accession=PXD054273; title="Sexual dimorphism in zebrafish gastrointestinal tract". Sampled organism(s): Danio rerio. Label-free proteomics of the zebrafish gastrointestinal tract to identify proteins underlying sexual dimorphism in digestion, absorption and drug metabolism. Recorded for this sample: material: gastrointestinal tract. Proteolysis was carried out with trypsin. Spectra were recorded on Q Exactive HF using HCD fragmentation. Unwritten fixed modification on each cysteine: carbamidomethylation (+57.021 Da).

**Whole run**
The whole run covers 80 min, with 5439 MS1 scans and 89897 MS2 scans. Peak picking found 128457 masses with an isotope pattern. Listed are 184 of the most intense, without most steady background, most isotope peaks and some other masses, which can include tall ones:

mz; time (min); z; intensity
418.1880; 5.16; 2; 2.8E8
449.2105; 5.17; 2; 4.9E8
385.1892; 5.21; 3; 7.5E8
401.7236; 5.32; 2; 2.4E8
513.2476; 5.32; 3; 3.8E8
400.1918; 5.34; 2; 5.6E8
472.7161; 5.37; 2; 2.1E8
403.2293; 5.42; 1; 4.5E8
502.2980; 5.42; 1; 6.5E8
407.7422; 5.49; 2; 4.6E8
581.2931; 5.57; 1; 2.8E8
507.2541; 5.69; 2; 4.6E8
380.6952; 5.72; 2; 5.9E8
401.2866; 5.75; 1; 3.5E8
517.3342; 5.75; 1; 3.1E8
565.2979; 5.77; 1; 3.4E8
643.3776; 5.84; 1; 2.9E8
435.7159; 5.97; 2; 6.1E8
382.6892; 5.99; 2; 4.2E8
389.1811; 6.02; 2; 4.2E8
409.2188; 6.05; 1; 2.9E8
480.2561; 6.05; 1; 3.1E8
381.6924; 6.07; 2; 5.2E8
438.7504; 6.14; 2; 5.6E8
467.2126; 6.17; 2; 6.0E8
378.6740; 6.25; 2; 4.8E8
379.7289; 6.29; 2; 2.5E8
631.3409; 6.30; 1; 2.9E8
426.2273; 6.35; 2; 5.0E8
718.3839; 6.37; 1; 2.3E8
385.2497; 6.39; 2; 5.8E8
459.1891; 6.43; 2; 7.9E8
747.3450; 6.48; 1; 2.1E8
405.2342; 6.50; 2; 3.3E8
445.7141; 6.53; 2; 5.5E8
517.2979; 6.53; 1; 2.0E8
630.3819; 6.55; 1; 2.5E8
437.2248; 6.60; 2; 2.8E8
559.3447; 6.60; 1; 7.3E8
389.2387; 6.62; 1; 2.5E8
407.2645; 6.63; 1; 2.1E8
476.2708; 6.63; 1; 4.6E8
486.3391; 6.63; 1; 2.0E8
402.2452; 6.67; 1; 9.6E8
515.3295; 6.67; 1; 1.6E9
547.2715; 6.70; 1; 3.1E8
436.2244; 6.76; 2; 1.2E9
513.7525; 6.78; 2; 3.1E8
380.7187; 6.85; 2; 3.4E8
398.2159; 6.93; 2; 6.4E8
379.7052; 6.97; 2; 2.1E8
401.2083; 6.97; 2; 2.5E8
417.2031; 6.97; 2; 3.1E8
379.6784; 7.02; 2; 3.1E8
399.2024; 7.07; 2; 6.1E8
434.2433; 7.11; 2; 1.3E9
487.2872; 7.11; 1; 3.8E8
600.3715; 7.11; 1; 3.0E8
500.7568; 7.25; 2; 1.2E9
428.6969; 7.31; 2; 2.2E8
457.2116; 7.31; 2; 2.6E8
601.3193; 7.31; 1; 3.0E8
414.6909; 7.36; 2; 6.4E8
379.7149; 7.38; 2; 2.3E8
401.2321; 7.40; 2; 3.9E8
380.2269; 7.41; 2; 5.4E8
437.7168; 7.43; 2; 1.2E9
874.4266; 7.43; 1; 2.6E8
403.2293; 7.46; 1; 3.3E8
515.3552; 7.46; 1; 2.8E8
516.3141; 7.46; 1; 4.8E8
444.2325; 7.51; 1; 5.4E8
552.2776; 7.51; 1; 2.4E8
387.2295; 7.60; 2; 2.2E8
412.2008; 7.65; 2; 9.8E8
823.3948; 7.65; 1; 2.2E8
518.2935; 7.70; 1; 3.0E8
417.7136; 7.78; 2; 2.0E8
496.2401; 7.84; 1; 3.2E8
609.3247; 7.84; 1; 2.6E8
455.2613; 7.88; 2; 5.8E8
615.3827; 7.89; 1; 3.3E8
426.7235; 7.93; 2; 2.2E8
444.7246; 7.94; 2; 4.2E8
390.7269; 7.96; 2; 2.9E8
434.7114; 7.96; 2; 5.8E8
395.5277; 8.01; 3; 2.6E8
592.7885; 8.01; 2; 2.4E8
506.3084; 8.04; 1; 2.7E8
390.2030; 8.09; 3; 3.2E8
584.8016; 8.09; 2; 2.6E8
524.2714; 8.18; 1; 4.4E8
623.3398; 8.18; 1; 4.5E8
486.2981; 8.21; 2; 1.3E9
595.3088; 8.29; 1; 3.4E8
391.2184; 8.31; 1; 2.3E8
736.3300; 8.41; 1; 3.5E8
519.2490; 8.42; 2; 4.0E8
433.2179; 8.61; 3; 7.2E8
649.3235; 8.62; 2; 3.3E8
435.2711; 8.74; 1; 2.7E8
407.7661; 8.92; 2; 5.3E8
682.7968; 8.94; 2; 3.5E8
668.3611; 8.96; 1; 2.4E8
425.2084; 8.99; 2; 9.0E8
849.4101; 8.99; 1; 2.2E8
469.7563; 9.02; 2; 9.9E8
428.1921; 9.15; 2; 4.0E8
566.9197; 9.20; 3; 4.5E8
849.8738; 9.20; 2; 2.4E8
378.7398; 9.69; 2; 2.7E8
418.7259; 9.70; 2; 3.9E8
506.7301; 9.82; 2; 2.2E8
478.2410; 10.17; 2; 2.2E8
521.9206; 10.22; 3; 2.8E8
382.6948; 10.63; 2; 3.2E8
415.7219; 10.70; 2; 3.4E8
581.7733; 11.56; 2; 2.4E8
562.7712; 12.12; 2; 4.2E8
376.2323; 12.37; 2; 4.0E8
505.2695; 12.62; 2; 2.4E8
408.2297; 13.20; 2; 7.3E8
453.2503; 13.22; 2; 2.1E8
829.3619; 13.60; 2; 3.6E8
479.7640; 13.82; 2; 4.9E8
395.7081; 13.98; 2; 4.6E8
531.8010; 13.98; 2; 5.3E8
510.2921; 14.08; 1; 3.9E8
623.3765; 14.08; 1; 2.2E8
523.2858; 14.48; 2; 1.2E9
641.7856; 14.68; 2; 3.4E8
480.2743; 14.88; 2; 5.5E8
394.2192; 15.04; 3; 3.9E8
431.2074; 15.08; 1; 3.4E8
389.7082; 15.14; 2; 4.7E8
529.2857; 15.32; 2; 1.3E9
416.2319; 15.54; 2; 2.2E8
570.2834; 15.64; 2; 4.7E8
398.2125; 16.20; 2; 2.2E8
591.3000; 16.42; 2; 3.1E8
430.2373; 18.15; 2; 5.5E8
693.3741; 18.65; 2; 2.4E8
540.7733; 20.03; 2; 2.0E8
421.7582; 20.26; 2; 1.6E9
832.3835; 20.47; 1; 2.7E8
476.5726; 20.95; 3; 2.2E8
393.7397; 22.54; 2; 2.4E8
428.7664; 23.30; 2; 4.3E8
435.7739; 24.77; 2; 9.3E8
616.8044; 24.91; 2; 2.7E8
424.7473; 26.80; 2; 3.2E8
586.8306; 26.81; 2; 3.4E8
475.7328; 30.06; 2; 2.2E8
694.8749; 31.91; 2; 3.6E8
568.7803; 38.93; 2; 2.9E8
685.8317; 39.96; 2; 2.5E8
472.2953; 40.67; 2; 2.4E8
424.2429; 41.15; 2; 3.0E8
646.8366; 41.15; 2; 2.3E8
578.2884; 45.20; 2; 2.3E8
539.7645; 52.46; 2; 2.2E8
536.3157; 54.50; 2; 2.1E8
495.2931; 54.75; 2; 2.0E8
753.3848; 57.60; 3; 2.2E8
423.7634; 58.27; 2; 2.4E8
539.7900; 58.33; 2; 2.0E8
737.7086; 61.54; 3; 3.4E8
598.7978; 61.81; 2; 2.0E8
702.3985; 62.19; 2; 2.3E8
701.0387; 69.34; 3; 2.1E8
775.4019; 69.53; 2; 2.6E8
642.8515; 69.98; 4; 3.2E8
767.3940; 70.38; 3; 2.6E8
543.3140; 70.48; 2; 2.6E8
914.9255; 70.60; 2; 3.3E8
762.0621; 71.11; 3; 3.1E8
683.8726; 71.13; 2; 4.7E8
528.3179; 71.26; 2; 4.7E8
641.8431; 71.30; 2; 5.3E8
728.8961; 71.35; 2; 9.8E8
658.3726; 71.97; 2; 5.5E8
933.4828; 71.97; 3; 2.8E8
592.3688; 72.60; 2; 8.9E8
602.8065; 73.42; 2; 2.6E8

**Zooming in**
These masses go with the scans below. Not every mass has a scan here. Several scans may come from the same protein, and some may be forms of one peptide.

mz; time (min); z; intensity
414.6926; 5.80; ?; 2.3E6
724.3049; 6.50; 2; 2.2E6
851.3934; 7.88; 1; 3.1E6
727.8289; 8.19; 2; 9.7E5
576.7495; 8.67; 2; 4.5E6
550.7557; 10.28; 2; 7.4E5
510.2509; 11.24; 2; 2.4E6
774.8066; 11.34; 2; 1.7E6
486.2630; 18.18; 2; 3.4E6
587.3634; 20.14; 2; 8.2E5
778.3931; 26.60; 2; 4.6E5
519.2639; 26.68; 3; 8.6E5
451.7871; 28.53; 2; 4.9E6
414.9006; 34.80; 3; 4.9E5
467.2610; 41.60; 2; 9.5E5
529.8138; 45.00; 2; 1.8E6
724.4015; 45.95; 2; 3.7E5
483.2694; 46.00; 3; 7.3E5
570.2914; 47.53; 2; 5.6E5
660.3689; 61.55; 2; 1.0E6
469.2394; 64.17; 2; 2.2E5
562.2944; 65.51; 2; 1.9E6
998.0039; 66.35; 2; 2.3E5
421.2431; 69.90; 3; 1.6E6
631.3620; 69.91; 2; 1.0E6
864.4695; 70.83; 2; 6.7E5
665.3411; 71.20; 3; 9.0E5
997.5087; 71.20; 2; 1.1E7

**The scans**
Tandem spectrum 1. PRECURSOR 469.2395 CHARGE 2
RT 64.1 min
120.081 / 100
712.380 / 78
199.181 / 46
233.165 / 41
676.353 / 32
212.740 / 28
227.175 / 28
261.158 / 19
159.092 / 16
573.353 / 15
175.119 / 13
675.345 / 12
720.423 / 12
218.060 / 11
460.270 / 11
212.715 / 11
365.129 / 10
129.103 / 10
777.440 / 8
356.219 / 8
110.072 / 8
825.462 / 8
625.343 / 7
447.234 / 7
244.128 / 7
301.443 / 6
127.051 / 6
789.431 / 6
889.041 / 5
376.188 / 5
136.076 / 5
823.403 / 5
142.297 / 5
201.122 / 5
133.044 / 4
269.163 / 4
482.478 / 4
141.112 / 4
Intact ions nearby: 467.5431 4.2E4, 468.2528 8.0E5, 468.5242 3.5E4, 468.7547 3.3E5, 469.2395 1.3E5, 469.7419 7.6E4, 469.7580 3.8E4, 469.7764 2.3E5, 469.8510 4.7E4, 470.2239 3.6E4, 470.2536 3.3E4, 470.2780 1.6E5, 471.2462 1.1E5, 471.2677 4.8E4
Candidate: CGFLVWR
Confidence in the match: 0.99
Protein: E3 ubiquitin-protein ligase UHRF2 (uhrf2, A0AC58IBT9)
Peak assignments: 120.081 Imm-F, 159.092 Imm-W, 573.353 y4, 175.119 y1, 720.423 y5, 218.060 b2, 460.270 y3, 365.129 b3, 777.440 y6, 133.044 a1

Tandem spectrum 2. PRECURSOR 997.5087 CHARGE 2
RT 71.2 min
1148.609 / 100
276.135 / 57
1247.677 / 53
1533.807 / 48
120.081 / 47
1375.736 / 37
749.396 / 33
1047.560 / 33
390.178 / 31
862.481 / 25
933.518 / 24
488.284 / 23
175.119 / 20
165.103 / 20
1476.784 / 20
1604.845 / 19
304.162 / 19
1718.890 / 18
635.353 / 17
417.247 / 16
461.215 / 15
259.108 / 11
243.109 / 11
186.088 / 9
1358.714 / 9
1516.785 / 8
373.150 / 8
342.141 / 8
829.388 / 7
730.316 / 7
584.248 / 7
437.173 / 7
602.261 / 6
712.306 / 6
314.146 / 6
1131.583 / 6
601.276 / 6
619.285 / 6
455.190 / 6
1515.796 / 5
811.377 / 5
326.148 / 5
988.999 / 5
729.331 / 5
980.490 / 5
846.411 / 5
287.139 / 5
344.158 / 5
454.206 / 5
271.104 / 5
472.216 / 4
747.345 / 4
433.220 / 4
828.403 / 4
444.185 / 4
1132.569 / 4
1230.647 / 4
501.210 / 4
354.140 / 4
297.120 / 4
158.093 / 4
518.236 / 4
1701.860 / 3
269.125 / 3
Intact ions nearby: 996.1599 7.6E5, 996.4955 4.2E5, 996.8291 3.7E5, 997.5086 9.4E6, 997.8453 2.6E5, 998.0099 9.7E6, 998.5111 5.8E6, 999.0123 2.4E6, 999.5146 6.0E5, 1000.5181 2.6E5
Candidate: FQNAGTQVTNALNFAIER
Confidence in the match: 0.99
Protein: Collagen alpha-1(VI) chain (col6a1, A0AB32U3A8)
Peak assignments: 1148.609 y10, 276.135 b2, 1247.677 y11, 1533.807 y14, 120.081 Imm-F, 1375.736 y12, 749.396 y6, 1047.560 y9, 390.178 b3, 862.481 y7, 933.518 y8, 488.284 y4, 175.119 y1, 1476.784 y13, 1604.845 y15, 304.162 y2, 1718.890 y16, 635.353 y5, 417.247 y3, 461.215 b4, 259.108 b2-NH3, 243.109 int(QN), 186.088 int(NA), 1358.714 y12-NH3, 1516.785 y14-NH3, 373.150 b3-NH3, 829.388 b8-NH3, 730.316 b7-NH3, 602.261 b6-NH3, 314.146 int(QNA), 1131.583 y10-NH3, 601.276 b6-H2O, 619.285 b6, 1515.796 y14-H2O, 988.999 parent-NH3²⁺, 729.331 b7-H2O, 846.411 b8, 287.139 y2-NH3, 344.158 int(NAGT), 747.345 b7, 433.220 a4, 828.403 b8-H2O, 444.185 b4-NH3, 1230.647 y11-NH3, 501.210 b5-NH3, 158.093 y1-NH3, 518.236 b5, 1701.860 y16-NH3

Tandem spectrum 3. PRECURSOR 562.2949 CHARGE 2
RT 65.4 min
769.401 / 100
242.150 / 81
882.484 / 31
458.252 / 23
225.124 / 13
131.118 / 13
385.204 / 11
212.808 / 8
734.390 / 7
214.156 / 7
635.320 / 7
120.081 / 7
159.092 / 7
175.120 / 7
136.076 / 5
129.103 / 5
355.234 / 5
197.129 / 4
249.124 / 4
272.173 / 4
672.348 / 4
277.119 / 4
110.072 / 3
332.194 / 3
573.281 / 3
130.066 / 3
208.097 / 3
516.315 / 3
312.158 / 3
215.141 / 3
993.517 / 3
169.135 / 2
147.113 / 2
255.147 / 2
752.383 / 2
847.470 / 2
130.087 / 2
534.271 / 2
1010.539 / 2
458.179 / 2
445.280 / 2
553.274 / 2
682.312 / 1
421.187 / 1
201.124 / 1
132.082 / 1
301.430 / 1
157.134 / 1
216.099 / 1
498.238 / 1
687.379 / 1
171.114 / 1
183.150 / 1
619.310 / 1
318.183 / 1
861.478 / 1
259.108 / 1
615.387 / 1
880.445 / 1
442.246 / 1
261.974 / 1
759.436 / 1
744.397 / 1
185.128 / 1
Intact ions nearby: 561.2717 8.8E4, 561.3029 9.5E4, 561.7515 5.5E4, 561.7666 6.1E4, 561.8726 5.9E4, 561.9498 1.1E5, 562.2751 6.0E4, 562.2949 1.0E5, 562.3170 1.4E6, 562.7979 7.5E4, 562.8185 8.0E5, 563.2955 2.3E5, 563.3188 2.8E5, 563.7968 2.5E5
Candidate: EFIVTIMDR
Confidence in the match: 0.90
Protein: Collagen alpha-1(VI) chain (col6a1, A0AB32U3A8)
Peak assignments: 734.390 y6, 635.320 y5, 120.081 Imm-F, 175.120 y1, 249.124 a2, 277.119 b2, 847.470 y7, 534.271 y4, 421.187 y3, 259.108 b2-H2O
Apparently also in the isolation window: HSLSQEENGSVAIGAGK (3+, m/z 561.95): 147.113 y1, 332.194 y4, 445.280 y5, 516.315 y6, 553.274 b5, 615.387 y7, 682.312 b6, 759.436 y9

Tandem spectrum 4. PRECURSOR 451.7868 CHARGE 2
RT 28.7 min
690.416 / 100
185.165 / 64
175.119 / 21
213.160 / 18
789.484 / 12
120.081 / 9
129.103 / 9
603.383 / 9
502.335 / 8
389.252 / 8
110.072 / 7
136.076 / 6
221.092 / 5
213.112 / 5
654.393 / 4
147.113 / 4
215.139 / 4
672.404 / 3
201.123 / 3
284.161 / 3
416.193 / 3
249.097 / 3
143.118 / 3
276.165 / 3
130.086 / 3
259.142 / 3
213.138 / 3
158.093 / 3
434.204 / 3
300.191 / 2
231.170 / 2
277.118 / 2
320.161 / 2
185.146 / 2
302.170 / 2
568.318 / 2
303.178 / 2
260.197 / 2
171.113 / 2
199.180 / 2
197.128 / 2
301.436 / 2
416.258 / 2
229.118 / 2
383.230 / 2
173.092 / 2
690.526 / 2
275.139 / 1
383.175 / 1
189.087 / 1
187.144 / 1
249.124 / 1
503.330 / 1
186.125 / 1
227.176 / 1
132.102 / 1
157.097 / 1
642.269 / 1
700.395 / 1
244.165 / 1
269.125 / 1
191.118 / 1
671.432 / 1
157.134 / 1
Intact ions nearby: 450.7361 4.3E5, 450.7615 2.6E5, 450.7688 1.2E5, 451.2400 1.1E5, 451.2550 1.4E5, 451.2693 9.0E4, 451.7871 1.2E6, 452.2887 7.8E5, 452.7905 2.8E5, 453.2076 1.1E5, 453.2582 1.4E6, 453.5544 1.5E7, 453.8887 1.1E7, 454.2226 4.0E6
Candidate: LVSTLITR
Confidence in the match: 0.90
Protein: Importin-9 (ipo9, Q6PCR2)
Peak assignments: 690.416 y6, 185.165 a2, 175.119 y1, 213.160 b2, 789.484 y7, 603.383 y5, 502.335 y4, 389.252 y3, 215.139 int(TL), 672.404 y6-H2O, 284.161 int(STL-H2O), 276.165 y2, 259.142 y2-NH3, 158.093 y1-NH3, 300.191 b3, 302.170 int(STL), 199.180 int(LI-CO), 197.128 int(TL-H2O), 383.230 b4-H2O, 189.087 int(ST), 187.144 int(TL-CO), 227.176 int(LI)

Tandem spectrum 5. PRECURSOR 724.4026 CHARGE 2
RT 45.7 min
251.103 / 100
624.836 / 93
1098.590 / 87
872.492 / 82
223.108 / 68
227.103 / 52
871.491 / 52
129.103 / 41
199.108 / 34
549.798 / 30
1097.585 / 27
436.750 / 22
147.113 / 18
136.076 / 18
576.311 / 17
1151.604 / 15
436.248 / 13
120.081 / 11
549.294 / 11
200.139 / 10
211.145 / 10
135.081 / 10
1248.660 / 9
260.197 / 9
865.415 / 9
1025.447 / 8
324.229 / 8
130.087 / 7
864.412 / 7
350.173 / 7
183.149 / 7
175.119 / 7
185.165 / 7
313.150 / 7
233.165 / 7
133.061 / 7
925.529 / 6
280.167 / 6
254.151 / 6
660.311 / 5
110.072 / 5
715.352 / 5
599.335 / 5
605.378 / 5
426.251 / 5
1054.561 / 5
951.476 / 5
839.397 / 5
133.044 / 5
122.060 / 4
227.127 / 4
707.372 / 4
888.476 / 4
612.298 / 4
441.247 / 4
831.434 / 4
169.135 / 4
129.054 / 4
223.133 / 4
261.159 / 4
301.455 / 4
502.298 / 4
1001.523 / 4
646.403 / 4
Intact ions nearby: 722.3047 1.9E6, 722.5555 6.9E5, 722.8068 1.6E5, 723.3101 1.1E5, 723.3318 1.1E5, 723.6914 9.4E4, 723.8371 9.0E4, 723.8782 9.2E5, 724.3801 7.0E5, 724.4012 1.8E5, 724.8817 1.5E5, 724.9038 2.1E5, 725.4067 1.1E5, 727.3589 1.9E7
Candidate: AKPPEFYINQIK
Confidence in the match: 0.99
Protein: Collagen alpha-1(VI) chain (col6a1, A0AB32U3A8)
Peak assignments: 624.836 y10²⁺, 129.103 y1-H2O, 147.113 y1, 136.076 Imm-Y, 576.311 y9²⁺, 1151.604 y9, 120.081 Imm-F, 200.139 b2, 1248.660 y10, 260.197 y2, 130.087 y1-NH3, 280.167 b3-NH3, 1054.561 y8, 502.298 y4

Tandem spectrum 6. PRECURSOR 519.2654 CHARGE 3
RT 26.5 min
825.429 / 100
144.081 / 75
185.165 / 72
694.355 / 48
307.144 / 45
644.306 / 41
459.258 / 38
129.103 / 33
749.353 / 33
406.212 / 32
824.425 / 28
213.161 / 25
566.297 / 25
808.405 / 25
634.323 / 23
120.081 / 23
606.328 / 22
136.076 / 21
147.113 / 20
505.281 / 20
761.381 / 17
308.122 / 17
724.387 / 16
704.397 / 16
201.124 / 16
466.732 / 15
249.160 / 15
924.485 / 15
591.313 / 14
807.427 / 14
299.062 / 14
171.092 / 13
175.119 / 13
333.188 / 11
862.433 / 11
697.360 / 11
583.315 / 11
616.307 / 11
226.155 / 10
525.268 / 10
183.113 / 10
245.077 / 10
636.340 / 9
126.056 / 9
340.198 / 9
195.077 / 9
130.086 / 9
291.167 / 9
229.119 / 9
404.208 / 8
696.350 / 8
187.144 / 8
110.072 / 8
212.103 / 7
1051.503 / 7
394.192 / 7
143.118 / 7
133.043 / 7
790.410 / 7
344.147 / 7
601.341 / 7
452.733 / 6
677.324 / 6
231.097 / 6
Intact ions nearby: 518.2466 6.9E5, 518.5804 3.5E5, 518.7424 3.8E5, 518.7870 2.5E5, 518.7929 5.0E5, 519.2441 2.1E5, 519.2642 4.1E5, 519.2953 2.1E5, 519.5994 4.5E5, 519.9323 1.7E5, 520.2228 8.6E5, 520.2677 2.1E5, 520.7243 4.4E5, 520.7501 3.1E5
Candidate: KPNPEQLDEVVCK
Confidence in the match: 0.99
Protein: Collagen alpha-1(VI) chain (col6a1, A0AB32U3A8)
Peak assignments: 694.355 b6, 307.144 y2, 129.103 y1-H2O, 749.353 y6, 406.212 y3, 566.297 b5, 634.323 y5, 147.113 y1, 505.281 y4, 862.433 y7, 616.307 y5-H2O, 226.155 b2, 340.198 b3, 130.086 y1-NH3, 1051.503 b9, 133.043 Imm-C(cam), 790.410 b7-NH3, 344.147 int(DEV), 452.733 b8-H2O²⁺, 677.324 b6-NH3

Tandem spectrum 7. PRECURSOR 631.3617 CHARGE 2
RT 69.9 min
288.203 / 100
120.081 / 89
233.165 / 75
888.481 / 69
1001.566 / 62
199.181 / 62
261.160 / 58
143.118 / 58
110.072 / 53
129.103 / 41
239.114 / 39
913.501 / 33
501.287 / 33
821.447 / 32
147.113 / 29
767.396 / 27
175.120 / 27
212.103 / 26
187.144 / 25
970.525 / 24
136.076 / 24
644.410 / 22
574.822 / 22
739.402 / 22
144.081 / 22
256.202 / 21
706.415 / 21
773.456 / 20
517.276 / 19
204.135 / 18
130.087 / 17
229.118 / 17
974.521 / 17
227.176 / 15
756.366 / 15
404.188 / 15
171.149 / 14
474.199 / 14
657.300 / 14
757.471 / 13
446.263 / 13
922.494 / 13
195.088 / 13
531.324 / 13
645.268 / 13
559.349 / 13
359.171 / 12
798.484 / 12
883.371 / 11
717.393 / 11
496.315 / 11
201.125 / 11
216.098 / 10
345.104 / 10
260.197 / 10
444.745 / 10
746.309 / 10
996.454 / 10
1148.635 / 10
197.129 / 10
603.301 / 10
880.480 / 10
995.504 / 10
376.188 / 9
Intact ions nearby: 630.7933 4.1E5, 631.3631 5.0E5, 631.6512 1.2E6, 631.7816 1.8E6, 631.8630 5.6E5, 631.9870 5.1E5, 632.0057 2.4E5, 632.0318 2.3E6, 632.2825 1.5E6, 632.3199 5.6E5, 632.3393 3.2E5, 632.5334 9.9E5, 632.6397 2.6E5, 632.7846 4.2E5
Candidate: LFIDELKDLR
Confidence in the match: 0.99
Protein: Collagen alpha-1(VI) chain (col6a1, A0AB32U3A8)
Peak assignments: 288.203 y2, 120.081 Imm-F, 233.165 a2, 888.481 y7, 1001.566 y8, 261.160 b2, 501.287 y8²⁺, 175.120 y1, 644.410 y5, 574.822 y9²⁺, 773.456 y6, 974.521 b8, 531.324 y4, 444.745 y7²⁺, 1148.635 y9, 376.188 int(FID)
Apparently also in the isolation window: LNEHYVNTTDFLDAIK (3+, m/z 631.65): 147.113 y1, 260.197 y2, 446.263 y4, 559.349 y5, 657.300 b5, 706.415 y6, 756.366 b6, 821.447 y7, 922.494 y8

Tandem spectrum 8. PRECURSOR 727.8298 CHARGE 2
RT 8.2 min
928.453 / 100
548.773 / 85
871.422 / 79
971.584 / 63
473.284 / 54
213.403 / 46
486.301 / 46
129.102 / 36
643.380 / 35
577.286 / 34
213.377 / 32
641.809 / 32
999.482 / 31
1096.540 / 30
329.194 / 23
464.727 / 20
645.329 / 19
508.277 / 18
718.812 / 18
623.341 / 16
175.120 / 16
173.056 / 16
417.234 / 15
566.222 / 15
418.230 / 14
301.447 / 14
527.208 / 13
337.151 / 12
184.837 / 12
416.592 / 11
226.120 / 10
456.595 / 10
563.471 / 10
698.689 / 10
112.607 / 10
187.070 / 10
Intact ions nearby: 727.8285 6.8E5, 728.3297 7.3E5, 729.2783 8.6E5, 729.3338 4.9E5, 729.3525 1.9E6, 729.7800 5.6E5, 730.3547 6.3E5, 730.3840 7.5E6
Candidate: GDEGPAGPEGDKGP[+15.9949]R
Confidence in the match: 0.70
Other contenders: none of these, probability 0.30
Protein: Collagen alpha-1(VI) chain (col6a1, A0AB32U3A8), if the peptide is right
Peak assignments: 928.453 y9, 548.773 y11²⁺, 871.422 y8, 473.284 y4, 577.286 y12²⁺, 641.809 y13²⁺, 999.482 y10, 1096.540 y11, 464.727 y9²⁺, 645.329 y6, 718.812 parent-H2O²⁺, 175.120 y1, 173.056 b2, 566.222 b7-H2O, 527.208 b6, 226.120 int(GPA), 187.070 int(EG)

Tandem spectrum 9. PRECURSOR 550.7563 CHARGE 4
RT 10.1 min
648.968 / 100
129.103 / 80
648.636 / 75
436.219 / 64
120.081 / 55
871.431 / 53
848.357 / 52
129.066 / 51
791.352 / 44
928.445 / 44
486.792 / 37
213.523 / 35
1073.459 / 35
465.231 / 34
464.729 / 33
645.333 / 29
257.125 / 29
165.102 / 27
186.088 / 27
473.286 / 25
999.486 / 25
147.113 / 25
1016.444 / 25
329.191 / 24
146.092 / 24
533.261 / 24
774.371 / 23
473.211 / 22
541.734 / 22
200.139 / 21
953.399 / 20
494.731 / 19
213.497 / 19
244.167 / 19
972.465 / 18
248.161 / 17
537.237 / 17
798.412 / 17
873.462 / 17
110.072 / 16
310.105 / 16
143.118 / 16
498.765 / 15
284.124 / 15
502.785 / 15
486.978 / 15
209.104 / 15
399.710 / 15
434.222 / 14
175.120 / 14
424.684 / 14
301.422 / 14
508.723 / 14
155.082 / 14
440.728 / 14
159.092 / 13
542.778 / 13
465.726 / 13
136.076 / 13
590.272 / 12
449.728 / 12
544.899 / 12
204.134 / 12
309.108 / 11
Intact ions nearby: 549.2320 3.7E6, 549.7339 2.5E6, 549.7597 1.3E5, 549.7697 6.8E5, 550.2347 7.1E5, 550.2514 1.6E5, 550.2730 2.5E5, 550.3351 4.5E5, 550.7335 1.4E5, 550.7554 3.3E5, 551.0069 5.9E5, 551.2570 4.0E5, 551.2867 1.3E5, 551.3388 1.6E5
Candidate: no peptide assigned

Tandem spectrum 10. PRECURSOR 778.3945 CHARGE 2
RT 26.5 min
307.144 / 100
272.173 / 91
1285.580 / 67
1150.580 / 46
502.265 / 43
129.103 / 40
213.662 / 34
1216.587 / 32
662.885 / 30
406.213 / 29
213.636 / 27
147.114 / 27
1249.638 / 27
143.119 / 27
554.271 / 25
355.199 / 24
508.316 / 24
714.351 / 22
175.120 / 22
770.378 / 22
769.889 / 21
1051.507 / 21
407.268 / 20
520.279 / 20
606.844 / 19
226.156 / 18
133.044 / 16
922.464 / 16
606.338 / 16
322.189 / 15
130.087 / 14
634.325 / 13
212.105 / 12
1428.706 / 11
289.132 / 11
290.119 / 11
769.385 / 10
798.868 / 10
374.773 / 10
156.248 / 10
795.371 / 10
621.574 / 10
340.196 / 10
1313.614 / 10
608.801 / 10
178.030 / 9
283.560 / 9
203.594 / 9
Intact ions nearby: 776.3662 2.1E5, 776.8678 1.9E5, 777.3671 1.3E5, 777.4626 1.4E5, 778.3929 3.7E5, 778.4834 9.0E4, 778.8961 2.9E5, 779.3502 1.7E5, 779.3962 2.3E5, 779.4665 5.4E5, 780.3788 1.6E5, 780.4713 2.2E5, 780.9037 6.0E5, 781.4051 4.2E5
Same neutral mass as scan 6, at another charge and at about the same time. Shared peaks include that scan's b2, b3, b9, y1, y2, y3 and y5.
Candidate: KPNPEQLDEVVCK
Confidence in the match: 0.99
Protein: Collagen alpha-1(VI) chain (col6a1, A0AB32U3A8)
Peak assignments: 307.144 y2, 1150.580 b10, 129.103 y1-H2O, 1216.587 y10, 406.213 y3, 147.114 y1, 1249.638 b11, 714.351 y12²⁺, 769.889 parent-NH3²⁺, 1051.507 b9, 226.156 b2, 133.044 Imm-C(cam), 922.464 b8, 322.189 b3-H2O, 130.087 y1-NH3, 634.325 y5, 289.132 y2-H2O, 290.119 y2-NH3, 769.385 parent-H2O²⁺, 340.196 b3, 1313.614 y11-NH3, 608.801 y10²⁺

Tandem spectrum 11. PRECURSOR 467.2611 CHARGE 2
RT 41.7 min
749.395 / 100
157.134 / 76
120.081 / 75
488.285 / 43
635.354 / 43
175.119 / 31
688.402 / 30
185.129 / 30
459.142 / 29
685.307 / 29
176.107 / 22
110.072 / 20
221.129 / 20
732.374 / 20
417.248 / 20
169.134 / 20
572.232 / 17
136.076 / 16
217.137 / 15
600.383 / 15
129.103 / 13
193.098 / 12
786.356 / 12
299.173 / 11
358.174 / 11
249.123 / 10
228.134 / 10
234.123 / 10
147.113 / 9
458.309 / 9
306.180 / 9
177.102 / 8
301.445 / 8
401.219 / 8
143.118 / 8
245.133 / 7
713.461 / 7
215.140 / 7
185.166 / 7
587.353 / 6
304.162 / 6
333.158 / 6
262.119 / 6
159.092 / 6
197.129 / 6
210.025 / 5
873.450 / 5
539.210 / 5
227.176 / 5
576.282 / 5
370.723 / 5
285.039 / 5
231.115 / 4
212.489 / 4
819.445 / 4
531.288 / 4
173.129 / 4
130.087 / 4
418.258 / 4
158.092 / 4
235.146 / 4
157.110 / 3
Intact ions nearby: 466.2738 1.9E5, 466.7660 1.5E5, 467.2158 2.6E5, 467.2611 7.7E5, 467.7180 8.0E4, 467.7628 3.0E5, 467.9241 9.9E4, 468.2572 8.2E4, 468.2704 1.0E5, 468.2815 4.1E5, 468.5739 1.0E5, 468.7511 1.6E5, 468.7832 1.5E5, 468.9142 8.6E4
Relative to scan 2, the neutral mass is about 1060.50 Da lighter. Recurring here: scan 2's y1, y2, y3, y4, y5 and y6.
Candidate: ALNFAIER
Confidence in the match: 0.99
Protein: Collagen alpha-1(VI) chain (col6a1, A0AB32U3A8)
Peak assignments: 749.395 y6, 157.134 a2, 120.081 Imm-F, 488.285 y4, 635.354 y5, 175.119 y1, 185.129 b2, 732.374 y6-NH3, 417.248 y3, 299.173 b3, 228.134 int(LN), 234.123 int(NF-CO), 304.162 y2, 333.158 int(NFA), 262.119 int(NF), 158.092 y1-NH3, 157.110 y1-H2O

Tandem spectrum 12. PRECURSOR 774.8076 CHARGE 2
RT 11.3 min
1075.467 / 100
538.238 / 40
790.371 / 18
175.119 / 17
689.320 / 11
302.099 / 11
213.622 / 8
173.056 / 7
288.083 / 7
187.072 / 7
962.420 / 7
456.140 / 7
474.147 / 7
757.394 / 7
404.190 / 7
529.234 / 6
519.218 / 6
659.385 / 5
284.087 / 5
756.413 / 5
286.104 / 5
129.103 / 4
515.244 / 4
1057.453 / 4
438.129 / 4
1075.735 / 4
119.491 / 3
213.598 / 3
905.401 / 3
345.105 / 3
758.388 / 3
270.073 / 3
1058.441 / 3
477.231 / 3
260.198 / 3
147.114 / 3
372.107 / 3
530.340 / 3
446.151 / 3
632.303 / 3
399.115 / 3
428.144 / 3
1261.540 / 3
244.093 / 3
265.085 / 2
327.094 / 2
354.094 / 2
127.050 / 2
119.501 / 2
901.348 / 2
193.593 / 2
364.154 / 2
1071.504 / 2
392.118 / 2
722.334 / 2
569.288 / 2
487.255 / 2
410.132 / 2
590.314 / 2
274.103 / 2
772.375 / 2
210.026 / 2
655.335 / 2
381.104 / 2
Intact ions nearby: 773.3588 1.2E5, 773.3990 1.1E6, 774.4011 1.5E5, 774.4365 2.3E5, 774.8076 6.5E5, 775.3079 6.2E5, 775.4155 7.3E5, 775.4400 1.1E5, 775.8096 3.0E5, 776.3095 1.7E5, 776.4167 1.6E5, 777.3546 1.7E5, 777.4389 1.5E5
Candidate: GDDGEP[+15.9949]GDTGLDNDR
Confidence in the match: 0.90
Protein: Collagen alpha-1(VI) chain (col6a1, A0AB32U3A8)
Peak assignments: 1075.467 y10, 538.238 y10²⁺, 790.371 y7, 175.119 y1, 689.320 y6, 302.099 int(DGE), 173.056 b2, 288.083 b3, 187.072 int(GE), 962.420 y9, 456.140 b5-H2O, 474.147 b5, 404.190 y3, 529.234 y10-H2O²⁺, 519.218 y4, 284.087 int(DGE-H2O), 286.104 int(P[+15.9949]GD), 1057.453 y10-H2O, 905.401 y8, 345.105 b4, 270.073 b3-H2O, 1058.441 y10-NH3, 446.151 a5, 632.303 y5, 1261.540 y12, 327.094 b4-H2O, 274.103 int(GDT)

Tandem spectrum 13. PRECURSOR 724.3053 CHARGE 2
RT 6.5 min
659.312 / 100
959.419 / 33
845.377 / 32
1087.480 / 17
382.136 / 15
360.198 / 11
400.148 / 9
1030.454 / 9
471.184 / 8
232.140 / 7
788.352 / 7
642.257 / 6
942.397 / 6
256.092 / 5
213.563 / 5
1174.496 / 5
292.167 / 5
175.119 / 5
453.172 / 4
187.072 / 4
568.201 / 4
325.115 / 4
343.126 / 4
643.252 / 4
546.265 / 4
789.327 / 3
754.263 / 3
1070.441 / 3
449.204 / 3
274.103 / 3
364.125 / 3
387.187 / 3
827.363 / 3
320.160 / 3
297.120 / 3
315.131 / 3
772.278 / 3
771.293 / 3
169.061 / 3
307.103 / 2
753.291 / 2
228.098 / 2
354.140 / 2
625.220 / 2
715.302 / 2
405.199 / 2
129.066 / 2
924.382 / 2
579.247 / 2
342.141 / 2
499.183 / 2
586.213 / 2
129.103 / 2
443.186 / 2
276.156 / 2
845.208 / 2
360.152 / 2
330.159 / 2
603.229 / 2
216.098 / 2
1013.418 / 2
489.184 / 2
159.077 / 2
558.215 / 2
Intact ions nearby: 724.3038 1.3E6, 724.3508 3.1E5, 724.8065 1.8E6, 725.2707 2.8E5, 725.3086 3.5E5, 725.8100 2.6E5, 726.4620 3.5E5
Candidate: EGSSGANGEP[+15.9949]GEQGR
Confidence in the match: 0.90
Protein: Collagen alpha-1(VI) chain (col6a1, A0AB32U3A8)
Peak assignments: 659.312 y6, 959.419 y9, 845.377 y8, 1087.480 y11, 360.198 y3, 400.148 b5-H2O, 1030.454 y10, 471.184 b6-H2O, 232.140 y2, 788.352 y7, 642.257 b8-H2O, 942.397 y9-NH3, 256.092 b3-H2O, 1174.496 y12, 175.119 y1, 187.072 b2, 343.126 b4-H2O, 546.265 y5, 1070.441 y11-NH3, 274.103 b3, 827.363 y8-H2O, 297.120 int(GEQ-H2O), 315.131 int(GEQ), 772.278 b9-NH3, 771.293 b9-H2O, 169.061 b2-H2O, 715.302 parent-H2O²⁺, 129.066 int(GA), 579.247 y12-NH3²⁺, 586.213 b7-NH3, 603.229 b7, 216.098 int(SGA), 1013.418 y10-NH3, 159.077 a2

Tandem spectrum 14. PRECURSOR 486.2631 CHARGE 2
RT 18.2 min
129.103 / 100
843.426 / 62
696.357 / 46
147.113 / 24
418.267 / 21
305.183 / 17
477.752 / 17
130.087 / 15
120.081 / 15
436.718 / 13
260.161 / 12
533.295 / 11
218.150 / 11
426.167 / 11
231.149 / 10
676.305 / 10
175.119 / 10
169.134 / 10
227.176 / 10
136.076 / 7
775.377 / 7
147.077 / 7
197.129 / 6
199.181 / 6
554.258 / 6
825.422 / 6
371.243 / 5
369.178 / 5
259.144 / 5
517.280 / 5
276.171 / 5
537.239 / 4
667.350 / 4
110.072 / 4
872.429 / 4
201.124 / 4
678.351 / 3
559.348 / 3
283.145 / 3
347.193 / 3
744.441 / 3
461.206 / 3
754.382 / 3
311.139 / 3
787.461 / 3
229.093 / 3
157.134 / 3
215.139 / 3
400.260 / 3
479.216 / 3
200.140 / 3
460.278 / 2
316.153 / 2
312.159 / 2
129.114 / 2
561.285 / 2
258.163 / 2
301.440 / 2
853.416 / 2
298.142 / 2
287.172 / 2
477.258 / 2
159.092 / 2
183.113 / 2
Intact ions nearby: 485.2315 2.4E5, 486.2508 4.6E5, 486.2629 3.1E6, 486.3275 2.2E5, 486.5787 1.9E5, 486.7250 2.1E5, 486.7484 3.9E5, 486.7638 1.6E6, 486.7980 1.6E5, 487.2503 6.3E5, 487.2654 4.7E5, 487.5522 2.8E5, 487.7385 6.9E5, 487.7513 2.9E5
Candidate: KFYDLSAK
Confidence in the match: 0.99
Protein: Glutathione peroxidase (gpx1a, A0A8M1N370)
Peak assignments: 129.103 y1-H2O, 843.426 y7, 696.357 y6, 147.113 y1, 418.267 y4, 305.183 y3, 477.752 parent-NH3²⁺, 130.087 y1-NH3, 120.081 Imm-F, 533.295 y5, 218.150 y2, 426.167 int(FYD), 136.076 Imm-Y, 554.258 b4, 825.422 b7, 369.178 b6-NH3²⁺, 259.144 b2-NH3, 276.171 b2, 537.239 b4-NH3, 667.350 b5, 201.124 y2-NH3, 678.351 y6-H2O, 283.145 int(FY-CO), 754.382 b6, 311.139 int(FY), 400.260 y4-H2O, 479.216 int(YDLS), 200.140 y2-H2O, 316.153 int(DLS), 258.163 b2-H2O, 298.142 int(DLS-H2O), 287.172 y3-H2O, 477.258 parent-H2O²⁺

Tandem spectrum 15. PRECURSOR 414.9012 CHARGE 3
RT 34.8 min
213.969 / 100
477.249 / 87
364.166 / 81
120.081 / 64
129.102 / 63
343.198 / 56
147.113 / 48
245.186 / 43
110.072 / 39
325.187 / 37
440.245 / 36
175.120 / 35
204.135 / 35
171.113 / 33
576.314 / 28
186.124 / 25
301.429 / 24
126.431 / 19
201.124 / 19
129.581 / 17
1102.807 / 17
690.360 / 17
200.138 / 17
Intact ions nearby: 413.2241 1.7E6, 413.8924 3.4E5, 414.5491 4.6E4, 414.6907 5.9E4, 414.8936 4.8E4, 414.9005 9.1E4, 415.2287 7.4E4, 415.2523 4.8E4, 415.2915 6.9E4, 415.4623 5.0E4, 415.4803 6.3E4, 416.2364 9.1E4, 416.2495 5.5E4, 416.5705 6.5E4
Candidate: DKVPLNVLCGK
Confidence in the match: 0.99
Protein: Collagen alpha-1(VI) chain (col6a1, A0AB32U3A8)
Peak assignments: 477.249 y4, 364.166 y3, 129.102 y1-H2O, 343.198 b3, 147.113 y1, 325.187 b3-H2O, 440.245 b4, 204.135 y2, 576.314 y5, 186.124 y2-H2O, 690.360 y6

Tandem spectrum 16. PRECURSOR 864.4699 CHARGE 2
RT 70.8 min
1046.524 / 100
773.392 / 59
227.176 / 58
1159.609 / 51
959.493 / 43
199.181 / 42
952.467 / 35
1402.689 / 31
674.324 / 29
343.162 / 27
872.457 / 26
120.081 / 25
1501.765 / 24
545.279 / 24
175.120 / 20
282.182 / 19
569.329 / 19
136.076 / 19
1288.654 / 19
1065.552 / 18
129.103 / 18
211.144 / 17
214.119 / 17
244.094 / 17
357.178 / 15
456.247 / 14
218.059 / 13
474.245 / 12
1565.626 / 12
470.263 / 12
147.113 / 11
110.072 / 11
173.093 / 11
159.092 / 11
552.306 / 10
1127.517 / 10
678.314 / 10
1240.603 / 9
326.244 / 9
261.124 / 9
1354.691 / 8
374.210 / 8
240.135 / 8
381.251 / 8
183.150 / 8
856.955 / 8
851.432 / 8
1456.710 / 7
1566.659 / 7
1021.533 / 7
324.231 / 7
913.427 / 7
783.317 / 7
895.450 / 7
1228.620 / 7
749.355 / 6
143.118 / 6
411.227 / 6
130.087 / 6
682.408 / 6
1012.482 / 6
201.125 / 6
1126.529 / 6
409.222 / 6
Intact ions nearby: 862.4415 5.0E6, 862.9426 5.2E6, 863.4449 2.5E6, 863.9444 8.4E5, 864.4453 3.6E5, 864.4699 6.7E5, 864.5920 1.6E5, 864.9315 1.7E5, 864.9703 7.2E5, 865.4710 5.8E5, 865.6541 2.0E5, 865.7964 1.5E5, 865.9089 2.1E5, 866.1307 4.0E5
Candidate: LIVNELSSVVEANANR
Confidence in the match: 0.99
Protein: Importin-9 (ipo9, Q6PCR2)
Peak assignments: 1046.524 y10, 773.392 y7, 227.176 b2, 1159.609 y11, 959.493 y9, 199.181 a2, 1402.689 y13, 674.324 y6, 343.162 int(VNE), 872.457 y8, 1501.765 y14, 545.279 y5, 175.120 y1, 569.329 b5, 1288.654 y12, 214.119 int(VN), 244.094 int(NE), 357.178 int(NEL), 456.247 int(IVNE), 474.245 y4, 552.306 b5-NH3, 326.244 b3, 682.408 b6, 201.125 int(LS)
Apparently also in the isolation window: TAVNNYIGSLNWGYR (2+, m/z 864.43): 173.093 b2, 895.450 y7, 952.467 y8, 1065.552 y9, 1228.620 y10

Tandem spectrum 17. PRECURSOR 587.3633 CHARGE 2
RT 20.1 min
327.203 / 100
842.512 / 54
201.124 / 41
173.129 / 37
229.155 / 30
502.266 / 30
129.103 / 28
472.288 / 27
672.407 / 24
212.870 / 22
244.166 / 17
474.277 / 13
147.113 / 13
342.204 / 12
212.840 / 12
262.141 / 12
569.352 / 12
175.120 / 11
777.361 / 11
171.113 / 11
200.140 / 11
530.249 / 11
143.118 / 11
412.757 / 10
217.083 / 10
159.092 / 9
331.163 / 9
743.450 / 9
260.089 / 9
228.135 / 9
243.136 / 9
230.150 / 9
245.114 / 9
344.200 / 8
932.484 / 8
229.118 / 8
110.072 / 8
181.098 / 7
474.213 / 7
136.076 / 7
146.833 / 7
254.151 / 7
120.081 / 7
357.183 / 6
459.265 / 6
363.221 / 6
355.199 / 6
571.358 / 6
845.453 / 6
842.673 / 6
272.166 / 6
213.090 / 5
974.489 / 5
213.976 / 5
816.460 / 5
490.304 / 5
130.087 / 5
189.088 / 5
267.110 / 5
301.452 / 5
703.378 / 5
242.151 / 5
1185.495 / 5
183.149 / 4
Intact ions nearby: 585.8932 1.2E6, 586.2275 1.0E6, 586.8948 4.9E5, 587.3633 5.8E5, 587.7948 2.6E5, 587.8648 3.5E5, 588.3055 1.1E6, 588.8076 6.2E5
Candidate: no confident match

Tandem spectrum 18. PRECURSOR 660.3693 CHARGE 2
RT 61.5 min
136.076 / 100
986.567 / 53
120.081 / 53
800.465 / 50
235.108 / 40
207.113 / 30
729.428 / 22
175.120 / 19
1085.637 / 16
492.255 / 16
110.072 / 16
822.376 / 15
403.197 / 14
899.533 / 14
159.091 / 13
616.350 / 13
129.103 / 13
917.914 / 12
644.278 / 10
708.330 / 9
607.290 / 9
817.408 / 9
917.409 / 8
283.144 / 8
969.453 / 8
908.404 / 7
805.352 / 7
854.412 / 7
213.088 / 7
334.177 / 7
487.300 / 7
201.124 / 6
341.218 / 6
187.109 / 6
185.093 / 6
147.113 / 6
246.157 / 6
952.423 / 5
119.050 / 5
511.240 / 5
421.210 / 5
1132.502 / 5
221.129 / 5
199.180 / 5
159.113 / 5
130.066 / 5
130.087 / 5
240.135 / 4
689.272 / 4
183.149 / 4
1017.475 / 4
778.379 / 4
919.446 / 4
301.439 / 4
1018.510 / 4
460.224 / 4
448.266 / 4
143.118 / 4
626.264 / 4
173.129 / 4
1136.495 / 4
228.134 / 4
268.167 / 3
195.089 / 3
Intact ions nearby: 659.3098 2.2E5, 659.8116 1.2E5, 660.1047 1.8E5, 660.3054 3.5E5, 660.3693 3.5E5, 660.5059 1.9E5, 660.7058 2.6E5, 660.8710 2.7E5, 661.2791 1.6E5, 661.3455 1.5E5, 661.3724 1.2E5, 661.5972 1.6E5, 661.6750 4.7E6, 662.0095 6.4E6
Candidate: AYVSVALEQIAR
Confidence in the match: 0.99
Protein: Importin-9 (ipo9, Q6PCR2)
Peak assignments: 136.076 Imm-Y, 986.567 y9, 800.465 y7, 235.108 b2, 207.113 a2, 729.428 y6, 175.120 y1, 1085.637 y10, 403.197 b4-H2O, 899.533 y8, 334.177 b3, 487.300 y4, 187.109 int(VS), 246.157 y2, 421.210 b4, 159.113 int(VS-CO)

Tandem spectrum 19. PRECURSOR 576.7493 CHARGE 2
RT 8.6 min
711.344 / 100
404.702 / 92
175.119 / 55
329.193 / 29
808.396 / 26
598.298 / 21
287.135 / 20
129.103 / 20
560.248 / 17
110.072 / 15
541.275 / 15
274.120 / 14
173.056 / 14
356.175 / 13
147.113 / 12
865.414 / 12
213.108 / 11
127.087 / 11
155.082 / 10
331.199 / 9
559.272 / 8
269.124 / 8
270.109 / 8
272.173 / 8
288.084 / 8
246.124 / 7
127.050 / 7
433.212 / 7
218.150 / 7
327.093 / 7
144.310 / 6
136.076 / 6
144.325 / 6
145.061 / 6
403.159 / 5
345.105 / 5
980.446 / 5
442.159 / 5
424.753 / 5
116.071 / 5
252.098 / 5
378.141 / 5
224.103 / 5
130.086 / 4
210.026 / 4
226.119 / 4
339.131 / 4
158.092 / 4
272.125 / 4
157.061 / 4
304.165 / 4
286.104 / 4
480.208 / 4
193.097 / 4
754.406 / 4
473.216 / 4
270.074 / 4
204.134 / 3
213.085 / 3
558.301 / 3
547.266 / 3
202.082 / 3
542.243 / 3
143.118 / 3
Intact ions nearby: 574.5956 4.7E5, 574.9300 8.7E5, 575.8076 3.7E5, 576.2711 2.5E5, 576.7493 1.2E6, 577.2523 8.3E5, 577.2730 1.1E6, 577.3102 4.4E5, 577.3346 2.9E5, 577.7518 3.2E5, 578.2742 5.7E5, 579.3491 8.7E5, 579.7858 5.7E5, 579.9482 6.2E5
Candidate: GDDGPP[+15.9949]GPDGPR
Confidence in the match: 0.90
Protein: Collagen alpha-1(VI) chain (col6a1, A0AB32U3A8)
Peak assignments: 711.344 y7, 404.702 y8²⁺, 175.119 y1, 329.193 y3, 808.396 y8, 598.298 y6, 541.275 y5, 173.056 b2, 356.175 y7²⁺, 865.414 y9, 127.087 int(GP-CO), 155.082 int(GP), 270.109 int(DGP), 272.173 y2, 288.084 b3, 433.212 y9²⁺, 327.093 b4-H2O, 145.061 a2, 345.105 b4, 980.446 y10, 442.159 b5, 158.092 y1-NH3, 480.208 int(PP[+15.9949]GPD), 270.074 b3-H2O, 213.085 int(PD)

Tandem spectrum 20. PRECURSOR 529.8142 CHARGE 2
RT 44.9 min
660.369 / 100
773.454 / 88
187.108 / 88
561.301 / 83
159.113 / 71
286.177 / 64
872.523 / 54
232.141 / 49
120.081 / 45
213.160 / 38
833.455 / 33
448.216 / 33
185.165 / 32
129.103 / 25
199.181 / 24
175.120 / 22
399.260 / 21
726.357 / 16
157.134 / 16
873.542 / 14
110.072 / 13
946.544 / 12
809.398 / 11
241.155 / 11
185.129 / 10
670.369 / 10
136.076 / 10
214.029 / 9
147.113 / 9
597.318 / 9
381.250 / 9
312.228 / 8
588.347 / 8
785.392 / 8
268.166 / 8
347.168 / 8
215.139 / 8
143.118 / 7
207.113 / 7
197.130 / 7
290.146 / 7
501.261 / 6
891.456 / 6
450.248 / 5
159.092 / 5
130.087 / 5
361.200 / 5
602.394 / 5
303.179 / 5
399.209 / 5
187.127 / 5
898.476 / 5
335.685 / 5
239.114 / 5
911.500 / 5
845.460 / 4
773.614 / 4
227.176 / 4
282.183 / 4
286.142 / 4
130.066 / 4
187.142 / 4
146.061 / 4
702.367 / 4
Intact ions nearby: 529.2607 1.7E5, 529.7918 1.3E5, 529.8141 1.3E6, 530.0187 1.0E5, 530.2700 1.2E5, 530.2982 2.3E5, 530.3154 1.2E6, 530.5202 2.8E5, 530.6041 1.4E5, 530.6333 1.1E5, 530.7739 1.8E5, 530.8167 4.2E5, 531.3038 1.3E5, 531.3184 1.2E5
Candidate: SVVLVLTDGR
Confidence in the match: 0.99
Protein: Collagen alpha-1(VI) chain (col6a1, A0AB32U3A8)
Peak assignments: 660.369 y6, 773.454 y7, 187.108 b2, 561.301 y5, 159.113 a2, 286.177 b3, 872.523 y8, 232.141 y2, 213.160 int(VL), 448.216 y4, 185.165 int(VL-CO), 175.120 y1, 399.260 b4, 381.250 b4-H2O, 312.228 int(VVL), 268.166 b3-H2O, 347.168 y3, 215.139 int(LT), 197.130 int(LT-H2O)

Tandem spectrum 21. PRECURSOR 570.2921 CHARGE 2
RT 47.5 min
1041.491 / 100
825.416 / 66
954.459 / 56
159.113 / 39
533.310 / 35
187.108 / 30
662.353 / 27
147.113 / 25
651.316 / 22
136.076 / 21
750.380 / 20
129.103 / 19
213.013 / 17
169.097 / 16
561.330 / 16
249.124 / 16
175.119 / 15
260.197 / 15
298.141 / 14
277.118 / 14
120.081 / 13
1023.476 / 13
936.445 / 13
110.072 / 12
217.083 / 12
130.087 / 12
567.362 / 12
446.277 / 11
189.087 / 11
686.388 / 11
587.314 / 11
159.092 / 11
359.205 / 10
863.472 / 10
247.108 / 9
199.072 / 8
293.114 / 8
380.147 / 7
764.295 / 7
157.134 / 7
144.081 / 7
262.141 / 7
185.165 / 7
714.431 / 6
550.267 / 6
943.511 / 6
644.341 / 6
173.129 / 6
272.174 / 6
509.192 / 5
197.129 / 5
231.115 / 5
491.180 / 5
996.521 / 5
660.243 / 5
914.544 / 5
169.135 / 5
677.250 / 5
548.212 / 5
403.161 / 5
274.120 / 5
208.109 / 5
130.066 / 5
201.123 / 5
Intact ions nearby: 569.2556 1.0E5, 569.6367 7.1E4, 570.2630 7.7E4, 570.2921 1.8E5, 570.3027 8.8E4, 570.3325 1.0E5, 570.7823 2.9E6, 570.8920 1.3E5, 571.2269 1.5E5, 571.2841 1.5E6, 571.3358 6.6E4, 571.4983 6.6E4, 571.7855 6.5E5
Relative to scan 3, the neutral mass is about 15.99 Da heavier. Shared peaks include scan 3's b2 and y1. Shifted by that mass: scan 3's y4 to 550.267, y5 to 651.316, y6 to 750.380, y7 to 863.472.
Candidate: EFIVTIM[+15.9949]DR
Confidence in the match: 0.90
Protein: Collagen alpha-1(VI) chain (col6a1, A0AB32U3A8)
Peak assignments: 651.316 y5, 750.380 y6, 249.124 a2, 175.119 y1, 277.118 b2, 120.081 Imm-F, 686.388 y6-CH4SO, 587.314 y5-CH4SO, 863.472 y7, 550.267 y4
Apparently also in the isolation window: VSEYESWIK (2+, m/z 570.78): 147.113 y1, 187.108 b2, 260.197 y2, 446.277 y3, 533.310 y4, 662.353 y5, 825.416 y6, 954.459 y7, 1041.491 y8

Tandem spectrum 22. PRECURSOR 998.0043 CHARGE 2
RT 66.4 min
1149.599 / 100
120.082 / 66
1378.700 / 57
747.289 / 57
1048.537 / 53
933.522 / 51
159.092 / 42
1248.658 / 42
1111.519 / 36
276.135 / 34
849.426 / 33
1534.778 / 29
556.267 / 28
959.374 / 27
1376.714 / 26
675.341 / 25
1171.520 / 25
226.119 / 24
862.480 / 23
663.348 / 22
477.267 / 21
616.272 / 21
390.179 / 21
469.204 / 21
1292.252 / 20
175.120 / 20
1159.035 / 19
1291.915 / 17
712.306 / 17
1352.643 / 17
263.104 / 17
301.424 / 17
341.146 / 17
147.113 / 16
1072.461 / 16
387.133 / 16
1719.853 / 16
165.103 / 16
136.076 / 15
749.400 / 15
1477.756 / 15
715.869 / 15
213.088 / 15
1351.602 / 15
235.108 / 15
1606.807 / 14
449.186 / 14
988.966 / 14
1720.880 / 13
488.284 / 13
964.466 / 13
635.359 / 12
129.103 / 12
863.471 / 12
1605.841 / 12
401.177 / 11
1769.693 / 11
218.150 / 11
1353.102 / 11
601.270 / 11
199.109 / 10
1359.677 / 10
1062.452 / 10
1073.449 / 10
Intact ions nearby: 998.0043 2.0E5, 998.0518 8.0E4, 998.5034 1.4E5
Relative to scan 2, the neutral mass is about 0.99 Da heavier. The peaks in common include that scan's b2, b3, y1, y4, y5, y6, y7 and y8. Shifted by that mass: scan 2's y9 to 1048.537, y10 to 1149.599, y11 to 1248.658, y12 to 1376.714, y13 to 1477.756.
Candidate: FQNAGTQVTN[+0.9840]ALNFAIER
Confidence in the match: 0.99
Protein: Collagen alpha-1(VI) chain (col6a1, A0AB32U3A8)
Peak assignments: 1149.599 y10, 120.082 Imm-F, 1048.537 y9, 933.522 y8, 1248.658 y11, 276.135 b2, 1534.778 y14, 1376.714 y12, 862.480 y7, 390.179 b3, 175.120 y1, 1719.853 y16, 749.400 y6, 1477.756 y13, 488.284 y4, 635.359 y5, 1605.841 y15, 601.270 b6-H2O, 1359.677 y12-NH3

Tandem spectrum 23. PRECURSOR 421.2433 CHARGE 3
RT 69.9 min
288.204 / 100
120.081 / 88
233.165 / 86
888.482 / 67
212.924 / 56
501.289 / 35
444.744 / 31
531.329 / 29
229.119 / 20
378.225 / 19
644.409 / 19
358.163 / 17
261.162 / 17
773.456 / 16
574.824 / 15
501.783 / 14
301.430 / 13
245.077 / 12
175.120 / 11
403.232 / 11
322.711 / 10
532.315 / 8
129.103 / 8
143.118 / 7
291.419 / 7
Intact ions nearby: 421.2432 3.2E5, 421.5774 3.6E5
Same neutral mass as scan 7, in a different charge state and at about the same time. Recurring here: that scan's y2, y4, y5, y6, y7, y7²⁺, y8²⁺ and y9²⁺.
Candidate: LFIDELKDLR
Confidence in the match: 0.99
Protein: Collagen alpha-1(VI) chain (col6a1, A0AB32U3A8)
Peak assignments: 288.204 y2, 120.081 Imm-F, 233.165 a2, 888.482 y7, 501.289 y8²⁺, 444.744 y7²⁺, 531.329 y4, 229.119 int(ID), 378.225 y6-H2O²⁺, 644.409 y5, 358.163 int(IDE), 261.162 b2, 773.456 y6, 574.824 y9²⁺, 245.077 int(DE), 175.120 y1, 403.232 y3, 322.711 y5²⁺

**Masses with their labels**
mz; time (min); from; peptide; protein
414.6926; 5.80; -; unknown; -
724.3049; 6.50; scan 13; EGSSGANGEP[+15.9949]GEQGR; col6a1
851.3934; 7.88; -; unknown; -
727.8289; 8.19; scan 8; GDEGPAGPEGDKGP[+15.9949]R (uncertain); col6a1, if the peptide is right
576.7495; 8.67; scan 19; GDDGPP[+15.9949]GPDGPR; col6a1
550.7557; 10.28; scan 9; unknown; -
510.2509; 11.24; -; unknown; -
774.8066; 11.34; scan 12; GDDGEP[+15.9949]GDTGLDNDR; col6a1
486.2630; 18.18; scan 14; KFYDLSAK; gpx1a
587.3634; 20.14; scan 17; unknown; -
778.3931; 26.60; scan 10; KPNPEQLDEVVCK; col6a1
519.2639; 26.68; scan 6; KPNPEQLDEVVCK; col6a1
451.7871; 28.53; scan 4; LVSTLITR; ipo9
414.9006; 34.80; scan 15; DKVPLNVLCGK; col6a1
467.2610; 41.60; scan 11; ALNFAIER; col6a1
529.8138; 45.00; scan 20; SVVLVLTDGR; col6a1
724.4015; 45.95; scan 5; AKPPEFYINQIK; col6a1
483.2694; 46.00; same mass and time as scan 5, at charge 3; AKPPEFYINQIK; col6a1
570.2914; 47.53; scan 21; EFIVTIM[+15.9949]DR; col6a1
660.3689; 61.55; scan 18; AYVSVALEQIAR; ipo9
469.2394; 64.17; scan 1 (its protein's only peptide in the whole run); CGFLVWR; uhrf2 (rests on one peptide)
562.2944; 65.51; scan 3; EFIVTIMDR; col6a1
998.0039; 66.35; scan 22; FQNAGTQVTN[+0.9840]ALNFAIER; col6a1
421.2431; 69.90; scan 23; LFIDELKDLR; col6a1
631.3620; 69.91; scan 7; LFIDELKDLR; col6a1
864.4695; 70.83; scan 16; LIVNELSSVVEANANR; ipo9
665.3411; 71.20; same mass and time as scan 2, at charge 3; FQNAGTQVTNALNFAIER; col6a1
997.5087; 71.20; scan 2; FQNAGTQVTNALNFAIER; col6a1

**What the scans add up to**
- Scans 2, 3, 5, 6, 7, 10, 11, 12, 13, 15, 19, 20, 21, 22 and 23: 11 peptides of Collagen alpha-1(VI) chain (col6a1, A0AB32U3A8). These scans cover residues 49-60, 65-74, 402-413, 449-463, 539-553, 666-674, 750-759, 765-775, 791-803 and 926-943 of its 1045 residues. Scan 8 may belong here too.
- Scans 4, 16 and 18: 3 peptides of Importin-9 (ipo9, Q6PCR2). These scans cover residues 721-732, 768-775 and 922-937 of its 1043 residues.